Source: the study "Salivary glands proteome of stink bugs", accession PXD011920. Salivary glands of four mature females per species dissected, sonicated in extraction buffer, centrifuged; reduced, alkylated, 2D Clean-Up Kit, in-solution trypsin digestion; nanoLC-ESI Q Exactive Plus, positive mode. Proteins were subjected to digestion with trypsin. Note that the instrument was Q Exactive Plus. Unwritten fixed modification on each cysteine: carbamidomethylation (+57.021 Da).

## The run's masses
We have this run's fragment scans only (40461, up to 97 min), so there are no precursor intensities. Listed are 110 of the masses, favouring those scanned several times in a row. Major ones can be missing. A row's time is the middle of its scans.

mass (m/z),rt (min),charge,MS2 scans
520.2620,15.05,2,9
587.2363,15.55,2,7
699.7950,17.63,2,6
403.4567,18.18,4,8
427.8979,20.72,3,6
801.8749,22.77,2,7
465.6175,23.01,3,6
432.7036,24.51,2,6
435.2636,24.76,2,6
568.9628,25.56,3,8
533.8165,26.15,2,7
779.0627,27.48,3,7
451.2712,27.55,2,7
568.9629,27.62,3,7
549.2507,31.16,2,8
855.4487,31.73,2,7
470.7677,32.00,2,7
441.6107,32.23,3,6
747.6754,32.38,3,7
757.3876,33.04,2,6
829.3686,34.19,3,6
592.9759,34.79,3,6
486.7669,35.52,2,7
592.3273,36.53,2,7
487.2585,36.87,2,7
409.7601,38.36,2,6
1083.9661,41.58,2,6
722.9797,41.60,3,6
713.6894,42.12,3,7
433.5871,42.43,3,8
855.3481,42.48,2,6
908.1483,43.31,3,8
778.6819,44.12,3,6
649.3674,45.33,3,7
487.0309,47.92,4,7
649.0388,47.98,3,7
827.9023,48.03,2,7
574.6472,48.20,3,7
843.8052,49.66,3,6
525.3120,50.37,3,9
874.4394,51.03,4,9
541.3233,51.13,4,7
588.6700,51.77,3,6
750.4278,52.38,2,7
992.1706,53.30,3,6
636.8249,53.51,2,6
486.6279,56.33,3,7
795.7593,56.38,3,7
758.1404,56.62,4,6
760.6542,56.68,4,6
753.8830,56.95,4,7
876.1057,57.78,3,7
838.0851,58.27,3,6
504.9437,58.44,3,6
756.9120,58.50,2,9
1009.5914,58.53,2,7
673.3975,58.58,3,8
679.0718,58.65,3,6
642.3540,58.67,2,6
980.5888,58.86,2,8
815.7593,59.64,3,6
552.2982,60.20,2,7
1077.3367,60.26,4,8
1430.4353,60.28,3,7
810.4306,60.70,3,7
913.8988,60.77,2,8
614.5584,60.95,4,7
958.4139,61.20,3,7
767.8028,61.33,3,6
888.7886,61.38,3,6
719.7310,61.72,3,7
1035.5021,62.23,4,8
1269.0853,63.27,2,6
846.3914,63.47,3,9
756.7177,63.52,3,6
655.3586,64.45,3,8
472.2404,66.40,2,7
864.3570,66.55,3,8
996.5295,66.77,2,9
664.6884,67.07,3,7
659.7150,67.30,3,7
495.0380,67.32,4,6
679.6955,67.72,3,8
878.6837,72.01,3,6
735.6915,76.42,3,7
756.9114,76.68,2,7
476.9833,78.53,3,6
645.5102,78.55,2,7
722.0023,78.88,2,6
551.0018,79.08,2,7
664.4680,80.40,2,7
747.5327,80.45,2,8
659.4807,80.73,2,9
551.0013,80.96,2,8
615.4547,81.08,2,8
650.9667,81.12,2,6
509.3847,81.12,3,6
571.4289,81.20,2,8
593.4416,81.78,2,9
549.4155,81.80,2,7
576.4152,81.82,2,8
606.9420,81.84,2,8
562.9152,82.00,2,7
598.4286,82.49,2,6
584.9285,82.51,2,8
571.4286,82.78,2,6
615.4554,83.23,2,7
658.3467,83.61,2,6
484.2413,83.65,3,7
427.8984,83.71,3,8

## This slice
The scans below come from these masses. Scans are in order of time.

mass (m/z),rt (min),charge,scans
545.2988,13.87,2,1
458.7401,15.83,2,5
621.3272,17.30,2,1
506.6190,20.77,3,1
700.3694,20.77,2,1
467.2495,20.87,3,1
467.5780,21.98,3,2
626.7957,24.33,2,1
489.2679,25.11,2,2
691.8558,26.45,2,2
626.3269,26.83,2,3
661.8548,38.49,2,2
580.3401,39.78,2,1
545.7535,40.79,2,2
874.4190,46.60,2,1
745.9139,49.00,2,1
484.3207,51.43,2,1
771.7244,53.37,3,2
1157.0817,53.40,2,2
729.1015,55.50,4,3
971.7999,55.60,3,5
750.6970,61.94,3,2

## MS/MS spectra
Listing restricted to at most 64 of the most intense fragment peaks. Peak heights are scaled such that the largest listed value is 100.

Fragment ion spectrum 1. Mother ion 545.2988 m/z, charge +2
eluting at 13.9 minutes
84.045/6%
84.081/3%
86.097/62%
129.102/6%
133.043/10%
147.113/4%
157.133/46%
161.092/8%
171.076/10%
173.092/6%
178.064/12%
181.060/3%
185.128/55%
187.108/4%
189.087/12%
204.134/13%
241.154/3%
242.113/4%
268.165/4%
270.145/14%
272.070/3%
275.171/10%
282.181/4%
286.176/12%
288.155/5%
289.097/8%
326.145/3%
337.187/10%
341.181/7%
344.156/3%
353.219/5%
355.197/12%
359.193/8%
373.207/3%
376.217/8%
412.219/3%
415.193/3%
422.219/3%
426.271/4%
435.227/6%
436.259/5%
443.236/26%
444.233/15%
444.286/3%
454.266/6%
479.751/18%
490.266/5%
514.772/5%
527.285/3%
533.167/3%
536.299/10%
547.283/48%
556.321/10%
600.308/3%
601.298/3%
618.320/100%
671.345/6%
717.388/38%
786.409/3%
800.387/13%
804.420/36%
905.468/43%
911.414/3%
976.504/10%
Identified fragments:
  84.081 Imm-K-NH3
  86.097 Imm-L/I
  129.102 y1-H2O
  147.113 y1
  157.133 a2
  161.092 int(TS-CO)
  171.076 int(TS-H2O)
  173.092 int(AT)
  185.128 b2
  187.108 y2-NH3
  189.087 int(TS)
  204.134 y2
  268.165 b3-H2O
  270.145 int(TSV-H2O)
  275.171 y3
  286.176 b3
  288.155 int(TSV)
  344.156 int(AGNT)
  355.197 b4-H2O
  359.193 y8(2+)
  373.207 b4
  376.217 y4
  444.233 y10-H2O(2+)
  454.266 b5-H2O
  479.751 y11-H2O(2+)
  490.266 y5
  547.283 y6
  600.308 y7-H2O
  601.298 y7-NH3
  618.320 y7
  717.388 y8
  786.409 y9-H2O
  804.420 y9
  905.468 y10
  976.504 y11
Putative peptide: LATSVAGNTAGK (99%)
Likely co-fragmented peptide: CQEDLPGNR/2 at m/z 544.74, with b2 289.097, y4 443.236, b4 533.167, y5 556.321, y6 671.345, y7 800.387

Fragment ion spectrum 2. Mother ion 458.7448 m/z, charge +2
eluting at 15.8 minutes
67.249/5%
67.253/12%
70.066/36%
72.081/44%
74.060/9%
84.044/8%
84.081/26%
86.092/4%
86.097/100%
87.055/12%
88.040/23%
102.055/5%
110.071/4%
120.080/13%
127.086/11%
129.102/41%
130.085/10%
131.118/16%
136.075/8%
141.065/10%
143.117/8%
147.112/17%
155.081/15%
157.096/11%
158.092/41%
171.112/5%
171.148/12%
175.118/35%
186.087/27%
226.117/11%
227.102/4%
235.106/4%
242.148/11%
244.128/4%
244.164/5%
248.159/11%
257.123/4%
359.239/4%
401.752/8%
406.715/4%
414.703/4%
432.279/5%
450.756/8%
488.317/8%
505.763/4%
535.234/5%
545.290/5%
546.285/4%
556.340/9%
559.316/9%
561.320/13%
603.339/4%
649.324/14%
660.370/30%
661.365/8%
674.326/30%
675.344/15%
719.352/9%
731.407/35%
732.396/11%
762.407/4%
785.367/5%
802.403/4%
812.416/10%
Identified fragments:
  72.081 Imm-V
  74.060 Imm-T
  86.097 Imm-L/I
  87.055 a1
  88.040 Imm-D
  158.092 a2
  175.118 y1
  186.087 b2
  257.123 b3
  488.317 y4
  603.339 y5
  660.370 y6
  731.407 y7
Putative peptide: NAAGDTVLR (95%)

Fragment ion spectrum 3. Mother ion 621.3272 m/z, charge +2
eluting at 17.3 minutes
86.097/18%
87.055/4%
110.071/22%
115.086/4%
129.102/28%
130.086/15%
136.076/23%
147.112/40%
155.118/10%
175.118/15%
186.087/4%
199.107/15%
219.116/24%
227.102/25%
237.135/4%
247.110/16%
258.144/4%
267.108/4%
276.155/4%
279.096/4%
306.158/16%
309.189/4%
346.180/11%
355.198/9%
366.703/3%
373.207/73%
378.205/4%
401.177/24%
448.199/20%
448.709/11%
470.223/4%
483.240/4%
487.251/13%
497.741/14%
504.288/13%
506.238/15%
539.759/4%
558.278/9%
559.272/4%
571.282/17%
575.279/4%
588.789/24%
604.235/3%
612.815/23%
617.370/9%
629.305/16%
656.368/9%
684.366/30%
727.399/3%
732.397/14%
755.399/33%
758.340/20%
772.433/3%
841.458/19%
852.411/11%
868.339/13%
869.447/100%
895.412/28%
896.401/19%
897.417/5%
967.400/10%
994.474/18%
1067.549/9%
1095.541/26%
Identified fragments:
  86.097 Imm-L/I
  87.055 Imm-N
  129.102 y1-H2O
  130.086 y1-NH3
  147.112 y1
  186.087 int(AN)
  199.107 int(PE-CO)
  227.102 int(PE)
  258.144 y2-H2O
  276.155 y2
  355.198 y3-H2O
  373.207 y3
  378.205 b7(2+)
  401.177 b3
  470.223 y4-NH3
  487.251 y4
  539.759 b10-NH3(2+)
  571.282 b5
  612.815 prec-NH3(2+)
  656.368 a6
  684.366 b6
  755.399 b7
  869.447 b8
  1067.549 a10
  1095.541 b10
Putative peptide: REDGLIANPEK (99%)
Likely co-fragmented peptide: GEHTEAEGGVYDISNKR/3 at m/z 621.29, with y1 175.118, y4 504.288, y5 617.370, y6 732.397, b9 868.339

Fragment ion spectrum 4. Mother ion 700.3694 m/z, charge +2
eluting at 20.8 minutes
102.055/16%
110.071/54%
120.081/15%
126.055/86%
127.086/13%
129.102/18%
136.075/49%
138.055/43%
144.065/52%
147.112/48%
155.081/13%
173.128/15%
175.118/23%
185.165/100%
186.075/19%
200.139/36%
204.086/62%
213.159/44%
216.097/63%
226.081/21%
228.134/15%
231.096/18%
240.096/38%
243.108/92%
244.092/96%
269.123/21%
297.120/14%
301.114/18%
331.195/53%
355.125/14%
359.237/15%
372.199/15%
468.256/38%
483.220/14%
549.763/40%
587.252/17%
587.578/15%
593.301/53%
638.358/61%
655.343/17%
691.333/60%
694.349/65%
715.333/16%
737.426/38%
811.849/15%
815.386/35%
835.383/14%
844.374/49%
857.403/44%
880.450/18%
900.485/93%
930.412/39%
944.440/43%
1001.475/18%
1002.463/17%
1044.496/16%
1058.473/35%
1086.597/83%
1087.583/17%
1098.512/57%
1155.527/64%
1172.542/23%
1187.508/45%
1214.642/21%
Identified fragments:
  110.071 Imm-H
  129.102 y1-H2O
  136.075 Imm-Y
  147.112 y1
  216.097 int(GAS)
  226.081 b3-NH3
  243.108 b3
  297.120 b4-NH3
  331.195 y3
  468.256 y4
  483.220 b6-NH3
  638.358 y6
  737.426 y7
  900.485 y8
  1086.597 y10
  1214.642 y12
Putative peptide: ANGASVYVGIHPSK (98%)

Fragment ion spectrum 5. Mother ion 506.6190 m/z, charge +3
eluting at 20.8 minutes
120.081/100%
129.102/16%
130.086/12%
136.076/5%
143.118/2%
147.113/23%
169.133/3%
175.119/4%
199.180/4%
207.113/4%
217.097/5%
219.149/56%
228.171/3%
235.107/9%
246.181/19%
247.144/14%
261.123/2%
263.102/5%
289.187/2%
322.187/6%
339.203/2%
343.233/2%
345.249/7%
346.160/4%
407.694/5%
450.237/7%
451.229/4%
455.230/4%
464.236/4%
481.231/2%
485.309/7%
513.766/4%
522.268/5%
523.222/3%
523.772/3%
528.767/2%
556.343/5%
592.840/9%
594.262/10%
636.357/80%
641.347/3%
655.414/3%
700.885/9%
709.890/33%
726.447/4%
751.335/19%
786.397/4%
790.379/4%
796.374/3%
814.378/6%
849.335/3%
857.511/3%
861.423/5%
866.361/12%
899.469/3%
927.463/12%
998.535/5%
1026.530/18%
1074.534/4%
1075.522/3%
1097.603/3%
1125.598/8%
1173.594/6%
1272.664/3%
Identified fragments:
  120.081 Imm-F
  129.102 y1-H2O
  130.086 y1-NH3
  147.113 y1
  207.113 int(FS-CO)
  217.097 int(FS-H2O)
  219.149 a2
  228.171 y2-H2O
  235.107 int(FS)
  246.181 y2
  247.144 b2
  345.249 y3
  592.840 y11(2+)
  636.357 y12(2+)
  700.885 y13-H2O(2+)
  709.890 y13(2+)
  857.511 y8
  1173.594 b11
  1272.664 b12
Putative peptide: VFSGNRPTNSIVVK (99%)

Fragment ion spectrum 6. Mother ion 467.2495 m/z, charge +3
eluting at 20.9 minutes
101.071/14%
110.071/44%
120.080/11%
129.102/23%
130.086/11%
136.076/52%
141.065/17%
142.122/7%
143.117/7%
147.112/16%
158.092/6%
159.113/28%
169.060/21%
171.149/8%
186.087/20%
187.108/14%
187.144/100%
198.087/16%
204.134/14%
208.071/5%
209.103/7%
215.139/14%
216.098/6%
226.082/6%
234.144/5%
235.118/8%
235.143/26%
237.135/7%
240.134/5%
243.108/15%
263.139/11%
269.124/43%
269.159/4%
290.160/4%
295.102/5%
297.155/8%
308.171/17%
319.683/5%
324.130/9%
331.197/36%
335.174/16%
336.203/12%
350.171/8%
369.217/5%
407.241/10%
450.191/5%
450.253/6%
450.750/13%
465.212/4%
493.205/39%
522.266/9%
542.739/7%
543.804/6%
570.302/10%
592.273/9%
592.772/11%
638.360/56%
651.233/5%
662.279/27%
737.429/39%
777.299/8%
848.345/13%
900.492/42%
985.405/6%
The same neutral mass as scan 4, at another charge and at about the same time. Recurring here: scan 4's b3, y1, y3, y6, y7 and y8.
Identified fragments:
  110.071 Imm-H
  129.102 y1-H2O
  130.086 y1-NH3
  136.076 Imm-Y
  147.112 y1
  158.092 a2
  169.060 b2-NH3
  186.087 b2
  198.087 int(GAS-H2O)
  216.098 int(GAS)
  226.082 b3-NH3
  234.144 y2
  243.108 b3
  308.171 int(GIH)
  319.683 y6(2+)
  331.197 y3
  350.171 int(SVY)
  369.217 y7(2+)
  407.241 int(VGIH)
  450.750 y8(2+)
  543.804 y10(2+)
  638.360 y6
  737.429 y7
  900.492 y8
Putative peptide: ANGASVYVGIHPSK (99%)
Likely co-fragmented peptide: TIVVHADPDDMGK/3 at m/z 466.56, with y2 204.134, b2 215.139, y3 335.174, y6 662.279, y8 848.345, y9 985.405

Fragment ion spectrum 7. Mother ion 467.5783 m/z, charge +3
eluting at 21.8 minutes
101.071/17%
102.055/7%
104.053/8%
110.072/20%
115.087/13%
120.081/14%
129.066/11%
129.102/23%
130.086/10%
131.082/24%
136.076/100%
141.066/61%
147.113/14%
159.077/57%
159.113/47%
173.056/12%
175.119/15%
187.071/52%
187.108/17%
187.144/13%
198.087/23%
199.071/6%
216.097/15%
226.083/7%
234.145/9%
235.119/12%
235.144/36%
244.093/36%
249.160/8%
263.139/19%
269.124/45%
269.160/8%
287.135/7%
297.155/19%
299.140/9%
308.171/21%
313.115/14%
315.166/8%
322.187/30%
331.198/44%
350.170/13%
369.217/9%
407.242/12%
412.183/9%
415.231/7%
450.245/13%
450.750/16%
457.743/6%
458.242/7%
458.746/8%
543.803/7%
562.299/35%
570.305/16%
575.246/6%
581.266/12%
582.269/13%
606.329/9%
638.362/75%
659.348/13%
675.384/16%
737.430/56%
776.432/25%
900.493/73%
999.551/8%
Relative to scan 6, this peptide measures about 0.99 Da heavier. Recurring here: that scan's y2, y3, y6, y7, y7(2+), y8, y8(2+) and y10(2+). Shifted by that mass: that scan's b2 to 187.071, b3 to 244.093.
Identified fragments:
  101.071 int(GA-CO)
  110.072 Imm-H
  129.066 int(GA)
  129.102 y1-H2O
  130.086 y1-NH3
  136.076 Imm-Y
  147.113 y1
  159.077 a2
  159.113 int(SV-CO)
  173.056 int(N[Deamidated]G)
  187.071 b2
  187.108 int(SV)
  216.097 a3
  226.083 b3-H2O
  234.145 y2
  235.119 int(HP)
  235.144 int(VY-CO)
  244.093 b3
  263.139 int(VY)
  308.171 int(GIH)
  315.166 int(GASV)
  331.198 y3
  350.170 int(SVY)
  369.217 y7(2+)
  407.242 int(VGIH)
  450.245 y4-H2O
  450.750 y8(2+)
  543.803 y10(2+)
  638.362 y6
  737.430 y7
  900.493 y8
Putative peptide: AN[Deamidated]GASVYVGIHPSK (98%)

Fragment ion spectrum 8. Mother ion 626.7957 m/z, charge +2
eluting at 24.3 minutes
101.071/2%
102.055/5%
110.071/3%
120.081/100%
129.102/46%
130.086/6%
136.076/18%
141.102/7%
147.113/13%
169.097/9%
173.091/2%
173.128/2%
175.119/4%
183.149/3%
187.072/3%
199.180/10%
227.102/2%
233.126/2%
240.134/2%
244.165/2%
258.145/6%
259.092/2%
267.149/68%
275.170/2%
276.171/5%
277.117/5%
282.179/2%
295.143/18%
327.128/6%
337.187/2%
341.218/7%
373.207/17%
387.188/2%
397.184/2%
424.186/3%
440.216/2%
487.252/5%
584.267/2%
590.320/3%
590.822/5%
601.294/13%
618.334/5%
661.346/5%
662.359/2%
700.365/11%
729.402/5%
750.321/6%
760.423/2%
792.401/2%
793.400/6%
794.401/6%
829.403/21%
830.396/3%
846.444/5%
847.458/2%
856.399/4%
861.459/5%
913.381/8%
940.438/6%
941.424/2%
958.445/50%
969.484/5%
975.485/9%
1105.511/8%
Identified fragments:
  102.055 Imm-E
  120.081 Imm-F
  129.102 y1-H2O
  130.086 y1-NH3
  147.113 y1
  227.102 int(PE)
  258.145 y2-H2O
  259.092 int(Q[Deamidated]E)
  267.149 a2
  277.117 int(FQ[Deamidated])
  295.143 b2
  373.207 y3
  424.186 b3
  487.252 y4
  584.267 y5-NH3
  601.294 y5
  700.365 y6
  829.403 y7
  940.438 y8-H2O
  941.424 y8-NH3
  958.445 y8
  1105.511 y9
Putative peptide: FFQ[Deamidated]EVNNPEK (99%)

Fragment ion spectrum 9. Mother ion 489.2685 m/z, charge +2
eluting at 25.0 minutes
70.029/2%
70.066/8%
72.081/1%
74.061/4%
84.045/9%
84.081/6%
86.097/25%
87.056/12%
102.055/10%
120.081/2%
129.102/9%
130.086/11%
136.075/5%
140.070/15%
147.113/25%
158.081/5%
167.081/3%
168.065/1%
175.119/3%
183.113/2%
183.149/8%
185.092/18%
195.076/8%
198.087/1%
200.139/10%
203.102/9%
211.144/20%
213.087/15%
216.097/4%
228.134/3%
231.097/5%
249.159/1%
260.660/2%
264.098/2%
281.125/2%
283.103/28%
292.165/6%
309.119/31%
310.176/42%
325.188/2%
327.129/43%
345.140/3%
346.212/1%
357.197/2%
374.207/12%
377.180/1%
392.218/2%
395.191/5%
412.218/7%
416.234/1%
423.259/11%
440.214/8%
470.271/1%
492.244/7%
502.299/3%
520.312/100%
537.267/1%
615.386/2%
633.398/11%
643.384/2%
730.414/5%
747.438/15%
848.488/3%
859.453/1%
Identified fragments:
  70.066 Imm-P
  74.061 Imm-T
  84.045 Imm-E-H2O
  84.081 Imm-K-NH3
  86.097 Imm-L/I
  87.056 Imm-N
  102.055 a1
  129.102 y1-H2O
  130.086 y1-NH3
  136.075 Imm-Y
  147.113 y1
  183.149 int(LP-CO)
  198.087 int(TN-H2O)
  200.139 int(NL-CO)
  203.102 a2
  211.144 int(LP)
  213.087 b2-H2O
  216.097 int(TN)
  228.134 int(NL)
  231.097 b2
  260.660 y4(2+)
  292.165 y2-H2O
  310.176 y2
  325.188 int(NLP)
  327.129 b3-H2O
  345.140 b3
  374.207 int(PLY)
  416.234 y7-NH3(2+)
  423.259 y3
  440.214 b4-H2O
  502.299 y4-H2O
  520.312 y4
  537.267 b5-H2O
  633.398 y5
  730.414 y6-NH3
  747.438 y6
  848.488 y7
Putative peptide: ETNLPLYK (99%)

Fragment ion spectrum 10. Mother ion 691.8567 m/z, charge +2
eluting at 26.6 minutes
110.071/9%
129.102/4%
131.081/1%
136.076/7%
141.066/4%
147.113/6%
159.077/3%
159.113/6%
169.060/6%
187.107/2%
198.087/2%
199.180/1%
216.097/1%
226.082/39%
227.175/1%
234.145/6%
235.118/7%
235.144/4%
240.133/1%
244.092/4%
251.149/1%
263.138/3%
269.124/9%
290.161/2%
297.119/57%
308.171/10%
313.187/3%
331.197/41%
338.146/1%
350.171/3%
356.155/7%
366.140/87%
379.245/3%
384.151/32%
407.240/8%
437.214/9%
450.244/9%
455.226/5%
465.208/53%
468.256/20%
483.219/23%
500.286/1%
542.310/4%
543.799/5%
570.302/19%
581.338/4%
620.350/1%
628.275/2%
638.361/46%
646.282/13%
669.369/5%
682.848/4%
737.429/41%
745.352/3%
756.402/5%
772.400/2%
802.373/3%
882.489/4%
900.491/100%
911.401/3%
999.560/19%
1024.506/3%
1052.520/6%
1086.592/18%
Relative to scan 4, this peptide measures about 17.03 Da lighter. Recurring here: scan 4's y1, y3, y4, y6, y7, y8 and y10. Moved by the same mass: scan 4's b3 to 226.082.
Identified fragments:
  110.071 Imm-H
  129.102 y1-H2O
  131.081 int(AS-CO)
  136.076 Imm-Y
  141.066 a2
  147.113 y1
  159.077 int(AS)
  159.113 int(SV-CO)
  169.060 b2
  187.107 int(SV)
  198.087 a3
  216.097 int(GAS)
  226.082 b3
  234.145 y2
  235.118 int(HP)
  235.144 int(VY-CO)
  251.149 int(IH)
  263.138 int(VY)
  269.124 a4
  297.119 b4
  308.171 int(GIH)
  313.187 y3-H2O
  331.197 y3
  350.171 int(SVY)
  356.155 a5
  366.140 b5-H2O
  384.151 b5
  407.240 int(VGIH)
  450.244 y4-H2O
  455.226 a6
  465.208 b6-H2O
  468.256 y4
  483.219 b6
  500.286 y9(2+)
  543.799 y10(2+)
  581.338 y5
  620.350 y6-H2O
  628.275 b7-H2O
  638.361 y6
  646.282 b7
  682.848 prec-H2O(2+)
  737.429 y7
  745.352 b8
  802.373 b9
  882.489 y8-H2O
  900.491 y8
  999.560 y9
  1052.520 b11
  1086.592 y10
Putative peptide: AN[Ammonia-loss]GASVYVGIHPSK (75%)

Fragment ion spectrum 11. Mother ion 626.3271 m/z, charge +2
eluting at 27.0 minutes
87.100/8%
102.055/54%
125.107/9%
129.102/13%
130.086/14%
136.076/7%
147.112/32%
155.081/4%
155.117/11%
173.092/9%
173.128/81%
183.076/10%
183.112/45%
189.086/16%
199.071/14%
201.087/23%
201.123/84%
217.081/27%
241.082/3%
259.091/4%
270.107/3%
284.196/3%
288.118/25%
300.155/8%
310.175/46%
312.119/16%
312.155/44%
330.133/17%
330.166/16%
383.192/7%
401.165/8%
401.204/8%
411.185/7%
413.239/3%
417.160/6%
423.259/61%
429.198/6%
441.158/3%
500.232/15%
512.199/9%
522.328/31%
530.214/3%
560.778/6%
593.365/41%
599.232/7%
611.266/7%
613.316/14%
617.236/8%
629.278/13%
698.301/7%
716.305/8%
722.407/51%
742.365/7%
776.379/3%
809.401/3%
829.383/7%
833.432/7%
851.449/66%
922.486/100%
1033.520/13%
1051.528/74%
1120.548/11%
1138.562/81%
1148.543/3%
Identified fragments:
  102.055 Imm-E
  129.102 y1-H2O
  130.086 y1-NH3
  136.076 Imm-Y
  147.112 y1
  173.092 int(EA-CO)
  173.128 a2
  183.076 int(EA-H2O)
  183.112 b2-H2O
  189.086 int(SE-CO)
  199.071 int(SE-H2O)
  201.087 int(EA)
  201.123 b2
  217.081 int(SE)
  241.082 int(EE-H2O)
  259.091 int(EE)
  270.107 int(SEA-H2O)
  284.196 int(AVL)
  288.118 int(SEA)
  300.155 int(EAV)
  310.175 y2
  312.155 b3-H2O
  330.166 b3
  383.192 b4-H2O
  401.165 int(AEEA)
  401.204 b4
  413.239 int(EAVL)
  417.160 int(SEAE)
  423.259 y3
  429.198 int(EEAV)
  522.328 y4
  560.778 y10-H2O(2+)
  593.365 y5
  722.407 y6
  833.432 y7-H2O
  851.449 y7
  922.486 y8
  1033.520 y9-H2O
  1051.528 y9
  1120.548 y10-H2O
  1138.562 y10
Putative peptide: LSEAEEAVLYK (99%)

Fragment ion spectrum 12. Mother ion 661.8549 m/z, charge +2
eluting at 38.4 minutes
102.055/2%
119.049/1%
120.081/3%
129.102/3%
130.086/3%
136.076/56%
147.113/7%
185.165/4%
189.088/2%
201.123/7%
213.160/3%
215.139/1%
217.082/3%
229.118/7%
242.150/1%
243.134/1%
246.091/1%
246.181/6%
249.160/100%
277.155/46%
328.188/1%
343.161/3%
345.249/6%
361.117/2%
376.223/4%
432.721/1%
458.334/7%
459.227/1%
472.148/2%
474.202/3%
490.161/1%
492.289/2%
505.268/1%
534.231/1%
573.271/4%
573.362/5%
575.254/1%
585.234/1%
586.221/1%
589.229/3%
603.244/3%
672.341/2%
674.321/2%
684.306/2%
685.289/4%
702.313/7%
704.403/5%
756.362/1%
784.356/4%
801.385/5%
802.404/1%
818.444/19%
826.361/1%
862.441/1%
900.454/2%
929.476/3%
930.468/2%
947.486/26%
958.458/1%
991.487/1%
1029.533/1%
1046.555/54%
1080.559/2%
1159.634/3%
Identified fragments:
  102.055 Imm-E
  129.102 y1-H2O
  130.086 y1-NH3
  136.076 Imm-Y
  147.113 y1
  185.165 int(IV-CO)
  201.123 int(VE-CO)
  213.160 int(IV)
  229.118 int(VE)
  246.091 int(NM)
  246.181 y2
  249.160 a2
  277.155 b2
  328.188 int(DLV)
  343.161 int(VEN)
  345.249 y3
  361.117 int(NMD)
  376.223 b3
  458.334 y4
  459.227 int(MDLV)
  474.202 int(VENM)
  490.161 int(ENMD)
  505.268 b4
  573.362 y5
  704.403 y6
  818.444 y7
  929.476 y8-H2O
  930.468 y8-NH3
  947.486 y8
  1029.533 y9-NH3
  1046.555 y9
  1159.634 y10
Putative peptide: YIVENMDLVVK (99%)

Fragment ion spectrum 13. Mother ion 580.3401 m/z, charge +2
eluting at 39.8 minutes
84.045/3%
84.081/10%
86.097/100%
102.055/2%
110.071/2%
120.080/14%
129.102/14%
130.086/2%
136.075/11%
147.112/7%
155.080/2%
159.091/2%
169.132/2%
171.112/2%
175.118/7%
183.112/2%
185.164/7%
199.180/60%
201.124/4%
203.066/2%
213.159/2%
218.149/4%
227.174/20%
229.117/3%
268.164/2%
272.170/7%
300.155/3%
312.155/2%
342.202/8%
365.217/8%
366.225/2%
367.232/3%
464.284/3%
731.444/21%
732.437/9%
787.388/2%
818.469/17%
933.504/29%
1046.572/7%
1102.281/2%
Identified fragments:
  84.081 Imm-K-NH3
  86.097 Imm-L/I
  120.080 Imm-F
  129.102 y1-H2O
  130.086 y1-NH3
  147.112 y1
  155.080 int(PG)
  171.112 int(GL)
  185.164 int(LV-CO)
  199.180 a2
  201.124 y2-NH3
  203.066 int(DS)
  213.159 int(LV)
  218.149 y2
  227.174 b2
  229.117 int(LD)
  268.164 int(PGL)
  342.202 b3
  365.217 y3
  366.225 y7(2+)
  367.232 int(PGLV)
  464.284 y4
  731.444 y7
  818.469 y8
  933.504 y9
  1046.572 y10
Putative peptide: LLDSPGLVFAK (99%)

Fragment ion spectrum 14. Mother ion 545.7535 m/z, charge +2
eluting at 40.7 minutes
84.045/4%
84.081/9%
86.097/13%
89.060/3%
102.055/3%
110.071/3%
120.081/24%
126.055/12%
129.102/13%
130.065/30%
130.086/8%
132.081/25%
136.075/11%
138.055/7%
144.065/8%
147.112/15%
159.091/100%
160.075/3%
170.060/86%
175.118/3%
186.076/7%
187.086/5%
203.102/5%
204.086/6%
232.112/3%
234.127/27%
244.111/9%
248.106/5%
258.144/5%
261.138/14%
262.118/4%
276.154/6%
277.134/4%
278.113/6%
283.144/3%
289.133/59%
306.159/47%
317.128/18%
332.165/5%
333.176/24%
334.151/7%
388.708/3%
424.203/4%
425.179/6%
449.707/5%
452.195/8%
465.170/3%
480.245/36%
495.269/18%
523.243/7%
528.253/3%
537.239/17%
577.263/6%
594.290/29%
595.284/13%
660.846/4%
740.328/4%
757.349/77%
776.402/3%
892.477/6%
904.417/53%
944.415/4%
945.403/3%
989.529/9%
Identified fragments:
  84.045 Imm-E-H2O
  84.081 Imm-K-NH3
  102.055 Imm-E
  120.081 Imm-F
  129.102 y1-H2O
  130.086 y1-NH3
  136.075 Imm-Y
  147.112 y1
  159.091 Imm-W
  232.112 y4-NH3(2+)
  258.144 y2-H2O
  262.118 int(NF)
  276.154 y2
  278.113 int(YN)
  289.133 y5-NH3(2+)
  306.159 a2
  333.176 y3
  334.151 b2
  425.179 int(FYN)
  480.245 y4
  537.239 prec-NH3(2+)
  577.263 y5-NH3
  594.290 y5
  757.349 y6
  904.417 y7
Putative peptide: WFYNFGEK (99%)

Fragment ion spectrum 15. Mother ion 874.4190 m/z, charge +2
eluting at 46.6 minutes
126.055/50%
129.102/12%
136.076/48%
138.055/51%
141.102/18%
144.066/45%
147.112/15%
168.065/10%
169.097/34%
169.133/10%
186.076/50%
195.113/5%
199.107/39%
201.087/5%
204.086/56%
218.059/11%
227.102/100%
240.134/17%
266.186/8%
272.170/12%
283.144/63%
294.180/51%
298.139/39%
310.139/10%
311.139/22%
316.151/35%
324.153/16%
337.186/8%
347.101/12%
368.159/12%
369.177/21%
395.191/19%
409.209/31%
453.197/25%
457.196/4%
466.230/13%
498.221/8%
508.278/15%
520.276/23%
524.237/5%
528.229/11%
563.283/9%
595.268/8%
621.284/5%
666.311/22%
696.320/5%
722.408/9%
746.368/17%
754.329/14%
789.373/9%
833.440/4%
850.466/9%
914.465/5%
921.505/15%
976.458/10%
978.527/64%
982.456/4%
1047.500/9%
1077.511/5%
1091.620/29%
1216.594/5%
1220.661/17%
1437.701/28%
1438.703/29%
Identified fragments:
  129.102 y1-H2O
  136.076 Imm-Y
  147.112 y1
  283.144 a2
  294.180 y2
  311.139 b2
  347.101 int(GCE)
  368.159 b3
  409.209 y3
  508.278 y4
  722.408 y6
  833.440 y7-NH3
  850.466 y7
  921.505 y8
  978.527 y9
  1091.620 y10
  1220.661 y11
  1437.701 y13
  1438.703 y13 13C
Putative peptide: YFGCELGAQTLVDFK (99%)

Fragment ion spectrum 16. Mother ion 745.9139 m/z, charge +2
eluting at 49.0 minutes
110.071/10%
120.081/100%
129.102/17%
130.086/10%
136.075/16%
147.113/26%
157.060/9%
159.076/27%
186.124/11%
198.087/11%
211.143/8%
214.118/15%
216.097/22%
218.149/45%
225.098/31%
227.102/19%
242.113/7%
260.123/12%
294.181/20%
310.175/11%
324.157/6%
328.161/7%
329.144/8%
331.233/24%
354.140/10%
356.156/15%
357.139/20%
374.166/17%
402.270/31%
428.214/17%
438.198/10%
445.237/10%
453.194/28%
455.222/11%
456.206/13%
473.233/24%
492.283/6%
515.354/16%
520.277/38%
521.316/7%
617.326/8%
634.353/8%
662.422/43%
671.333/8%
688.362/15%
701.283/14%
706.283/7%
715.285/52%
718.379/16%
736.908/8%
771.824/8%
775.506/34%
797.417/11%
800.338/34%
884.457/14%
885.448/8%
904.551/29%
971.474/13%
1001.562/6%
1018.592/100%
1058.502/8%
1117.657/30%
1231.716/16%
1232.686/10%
Identified fragments:
  120.081 Imm-F
  129.102 y1-H2O
  130.086 y1-NH3
  147.113 y1
  159.076 b2
  186.124 int(NV-CO)
  198.087 int(TN-H2O)
  214.118 int(NV)
  216.097 int(TN)
  218.149 y2
  242.113 b3-H2O
  260.123 b3
  328.161 int(NVN)
  331.233 y3
  356.156 b4-H2O
  357.139 b4-NH3
  374.166 b4
  402.270 y4
  445.237 a5
  455.222 b5-H2O
  456.206 b5-NH3
  473.233 b5
  515.354 y5
  662.422 y6
  736.908 prec-H2O(2+)
  775.506 y7
  904.551 y8
  1001.562 y9-NH3
  1018.592 y9
  1117.657 y10
Putative peptide: TGTNVNEIFLAIAK (99%)

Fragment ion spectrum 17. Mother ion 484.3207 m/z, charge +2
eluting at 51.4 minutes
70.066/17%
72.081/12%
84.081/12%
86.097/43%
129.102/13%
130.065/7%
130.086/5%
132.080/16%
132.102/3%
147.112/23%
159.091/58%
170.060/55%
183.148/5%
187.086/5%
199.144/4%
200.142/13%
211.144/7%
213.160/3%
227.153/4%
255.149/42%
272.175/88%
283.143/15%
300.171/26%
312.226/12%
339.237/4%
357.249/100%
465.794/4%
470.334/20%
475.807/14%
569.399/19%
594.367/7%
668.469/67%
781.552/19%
Identified fragments:
  70.066 Imm-P
  72.081 Imm-V
  84.081 Imm-K-NH3
  86.097 Imm-L/I
  129.102 y1-H2O
  130.086 y1-NH3
  147.112 y1
  159.091 Imm-W
  183.148 int(LP-CO)
  199.144 int(VV)
  211.144 int(LP)
  213.160 int(LV)
  272.175 a2
  300.171 b2
  312.226 int(LVV)
  339.237 y3-H2O
  357.249 y3
  470.334 y4
  475.807 prec-NH3(2+)
  569.399 y5
  668.469 y6
  781.552 y7
Putative peptide: WLVVLPLK (99%)

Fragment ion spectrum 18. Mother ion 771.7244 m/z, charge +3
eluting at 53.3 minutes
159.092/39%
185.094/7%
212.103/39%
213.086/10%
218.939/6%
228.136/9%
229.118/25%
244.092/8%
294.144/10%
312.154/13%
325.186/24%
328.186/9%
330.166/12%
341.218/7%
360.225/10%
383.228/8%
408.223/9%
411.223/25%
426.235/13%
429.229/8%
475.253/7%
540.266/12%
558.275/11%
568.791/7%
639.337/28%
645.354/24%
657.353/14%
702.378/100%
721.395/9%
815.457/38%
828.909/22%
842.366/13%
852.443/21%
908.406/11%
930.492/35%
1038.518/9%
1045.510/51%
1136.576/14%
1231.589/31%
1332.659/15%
Identified fragments:
  159.092 Imm-W
  212.103 int(PN)
  213.086 b2-H2O
  228.136 int(NI)
  229.118 int(VE)
  312.154 b3-H2O
  325.186 int(PNI)
  328.186 int(VVE)
  330.166 b3
  341.218 int(IGGL)
  360.225 y3
  411.223 b4-H2O
  426.235 int(PNIT)
  429.229 b4
  475.253 y4
  540.266 b5-H2O
  558.275 b5
  639.337 b6-H2O
  645.354 y6
  657.353 b6
  702.378 y7
  815.457 y8
  828.909 y15(2+)
  930.492 y9
  1045.510 y10
  1231.589 y11
  1332.659 y12
Putative peptide: ETVVEVPNITWDDIGGLDNVK (99%)

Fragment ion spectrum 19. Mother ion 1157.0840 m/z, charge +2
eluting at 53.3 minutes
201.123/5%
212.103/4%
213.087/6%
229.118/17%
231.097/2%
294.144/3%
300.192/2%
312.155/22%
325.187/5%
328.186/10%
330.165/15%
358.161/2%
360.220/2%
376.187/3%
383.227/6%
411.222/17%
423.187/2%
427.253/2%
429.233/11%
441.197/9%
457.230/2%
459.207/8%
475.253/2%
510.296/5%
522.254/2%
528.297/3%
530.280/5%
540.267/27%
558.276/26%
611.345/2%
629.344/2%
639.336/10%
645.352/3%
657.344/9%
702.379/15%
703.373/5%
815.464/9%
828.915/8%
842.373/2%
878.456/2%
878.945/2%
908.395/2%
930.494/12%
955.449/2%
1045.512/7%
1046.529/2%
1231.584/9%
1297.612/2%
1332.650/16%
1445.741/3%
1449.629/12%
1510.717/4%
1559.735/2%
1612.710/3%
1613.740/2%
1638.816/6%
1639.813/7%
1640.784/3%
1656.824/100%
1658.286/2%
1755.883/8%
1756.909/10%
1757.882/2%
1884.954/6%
Same neutral mass as scan 18, at another charge and at about the same time. The peaks in common include scan 18's y6, y7, y8, y9, y10, y11, y12 and y15(2+).
Identified fragments:
  201.123 int(TV)
  212.103 int(PN)
  213.087 b2-H2O
  229.118 int(VE)
  231.097 b2
  300.192 int(TVV)
  312.155 b3-H2O
  325.187 int(PNI)
  328.186 int(VVE)
  330.165 b3
  360.220 y3
  411.222 b4-H2O
  427.253 int(VVEV)
  429.233 b4
  475.253 y4
  530.280 a5
  540.267 b5-H2O
  558.276 b5
  639.336 b6-H2O
  645.352 y6
  657.344 b6
  702.379 y7
  815.464 y8
  828.915 y15(2+)
  878.456 y16(2+)
  930.494 y9
  1045.512 y10
  1231.584 y11
  1332.650 y12
  1445.741 y13
  1638.816 y15-H2O
  1639.813 y15-NH3
  1656.824 y15
  1755.883 y16
  1884.954 y17
Putative peptide: ETVVEVPNITWDDIGGLDNVK (99%)

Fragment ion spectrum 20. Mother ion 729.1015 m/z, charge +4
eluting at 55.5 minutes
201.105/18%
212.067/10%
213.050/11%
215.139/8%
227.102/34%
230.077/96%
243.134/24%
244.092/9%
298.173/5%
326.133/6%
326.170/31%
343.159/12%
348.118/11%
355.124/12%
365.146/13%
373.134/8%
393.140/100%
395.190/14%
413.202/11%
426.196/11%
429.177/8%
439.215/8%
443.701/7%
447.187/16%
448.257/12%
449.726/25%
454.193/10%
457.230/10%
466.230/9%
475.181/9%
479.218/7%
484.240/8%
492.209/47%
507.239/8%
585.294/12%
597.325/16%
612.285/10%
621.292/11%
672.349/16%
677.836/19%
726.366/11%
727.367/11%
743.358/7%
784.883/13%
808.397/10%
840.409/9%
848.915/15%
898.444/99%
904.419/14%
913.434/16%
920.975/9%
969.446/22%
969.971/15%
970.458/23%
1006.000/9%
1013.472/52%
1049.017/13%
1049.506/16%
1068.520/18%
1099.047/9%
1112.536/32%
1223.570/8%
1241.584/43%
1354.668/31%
Identified fragments: nothing assigned
Putative peptide: unidentified

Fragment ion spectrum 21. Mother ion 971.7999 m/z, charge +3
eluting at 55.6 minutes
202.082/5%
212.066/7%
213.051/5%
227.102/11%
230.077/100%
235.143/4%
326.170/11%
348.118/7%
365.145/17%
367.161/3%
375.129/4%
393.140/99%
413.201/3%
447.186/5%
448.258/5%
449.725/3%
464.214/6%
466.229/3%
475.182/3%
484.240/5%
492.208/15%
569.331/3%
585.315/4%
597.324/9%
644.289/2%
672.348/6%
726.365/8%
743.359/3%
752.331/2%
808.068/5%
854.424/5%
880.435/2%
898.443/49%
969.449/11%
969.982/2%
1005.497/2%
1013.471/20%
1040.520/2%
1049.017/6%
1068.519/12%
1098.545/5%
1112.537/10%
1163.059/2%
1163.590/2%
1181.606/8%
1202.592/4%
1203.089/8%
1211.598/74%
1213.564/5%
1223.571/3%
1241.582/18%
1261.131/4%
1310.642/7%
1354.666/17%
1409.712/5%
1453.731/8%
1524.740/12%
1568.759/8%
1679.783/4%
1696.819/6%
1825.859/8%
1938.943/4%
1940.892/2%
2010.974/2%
Identified fragments: nothing assigned
Putative peptide: unknown

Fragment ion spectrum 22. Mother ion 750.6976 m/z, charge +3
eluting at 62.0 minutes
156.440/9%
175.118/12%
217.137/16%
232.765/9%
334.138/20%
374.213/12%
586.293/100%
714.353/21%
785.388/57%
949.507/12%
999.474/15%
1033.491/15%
Identified fragments:
  175.118 y1
  217.137 a2
  334.138 int(FAD)
  374.213 y3
  586.293 y5
  714.353 y6
  785.388 y7
  999.474 y9
  1033.491 b9
Putative peptide: MLIGMVDCIFADVAQPDQAR (90%)

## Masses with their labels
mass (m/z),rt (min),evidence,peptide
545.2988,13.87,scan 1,LATSVAGNTAGK
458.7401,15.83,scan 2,NAAGDTVLR
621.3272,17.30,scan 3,REDGLIANPEK
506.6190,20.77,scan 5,VFSGNRPTNSIVVK
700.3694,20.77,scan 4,ANGASVYVGIHPSK
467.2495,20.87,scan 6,ANGASVYVGIHPSK
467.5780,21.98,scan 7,AN[Deamidated]GASVYVGIHPSK
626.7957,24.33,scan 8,FFQ[Deamidated]EVNNPEK
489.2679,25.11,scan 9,ETNLPLYK
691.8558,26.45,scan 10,AN[Ammonia-loss]GASVYVGIHPSK (uncertain)
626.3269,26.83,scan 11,LSEAEEAVLYK
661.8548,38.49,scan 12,YIVENMDLVVK
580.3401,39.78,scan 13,LLDSPGLVFAK
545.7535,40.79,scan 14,WFYNFGEK
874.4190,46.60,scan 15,YFGCELGAQTLVDFK
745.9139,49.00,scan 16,TGTNVNEIFLAIAK
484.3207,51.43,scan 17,WLVVLPLK
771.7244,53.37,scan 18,ETVVEVPNITWDDIGGLDNVK
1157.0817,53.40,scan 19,ETVVEVPNITWDDIGGLDNVK
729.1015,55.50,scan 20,unassigned
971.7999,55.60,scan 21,unassigned
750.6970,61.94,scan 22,MLIGMVDCIFADVAQPDQAR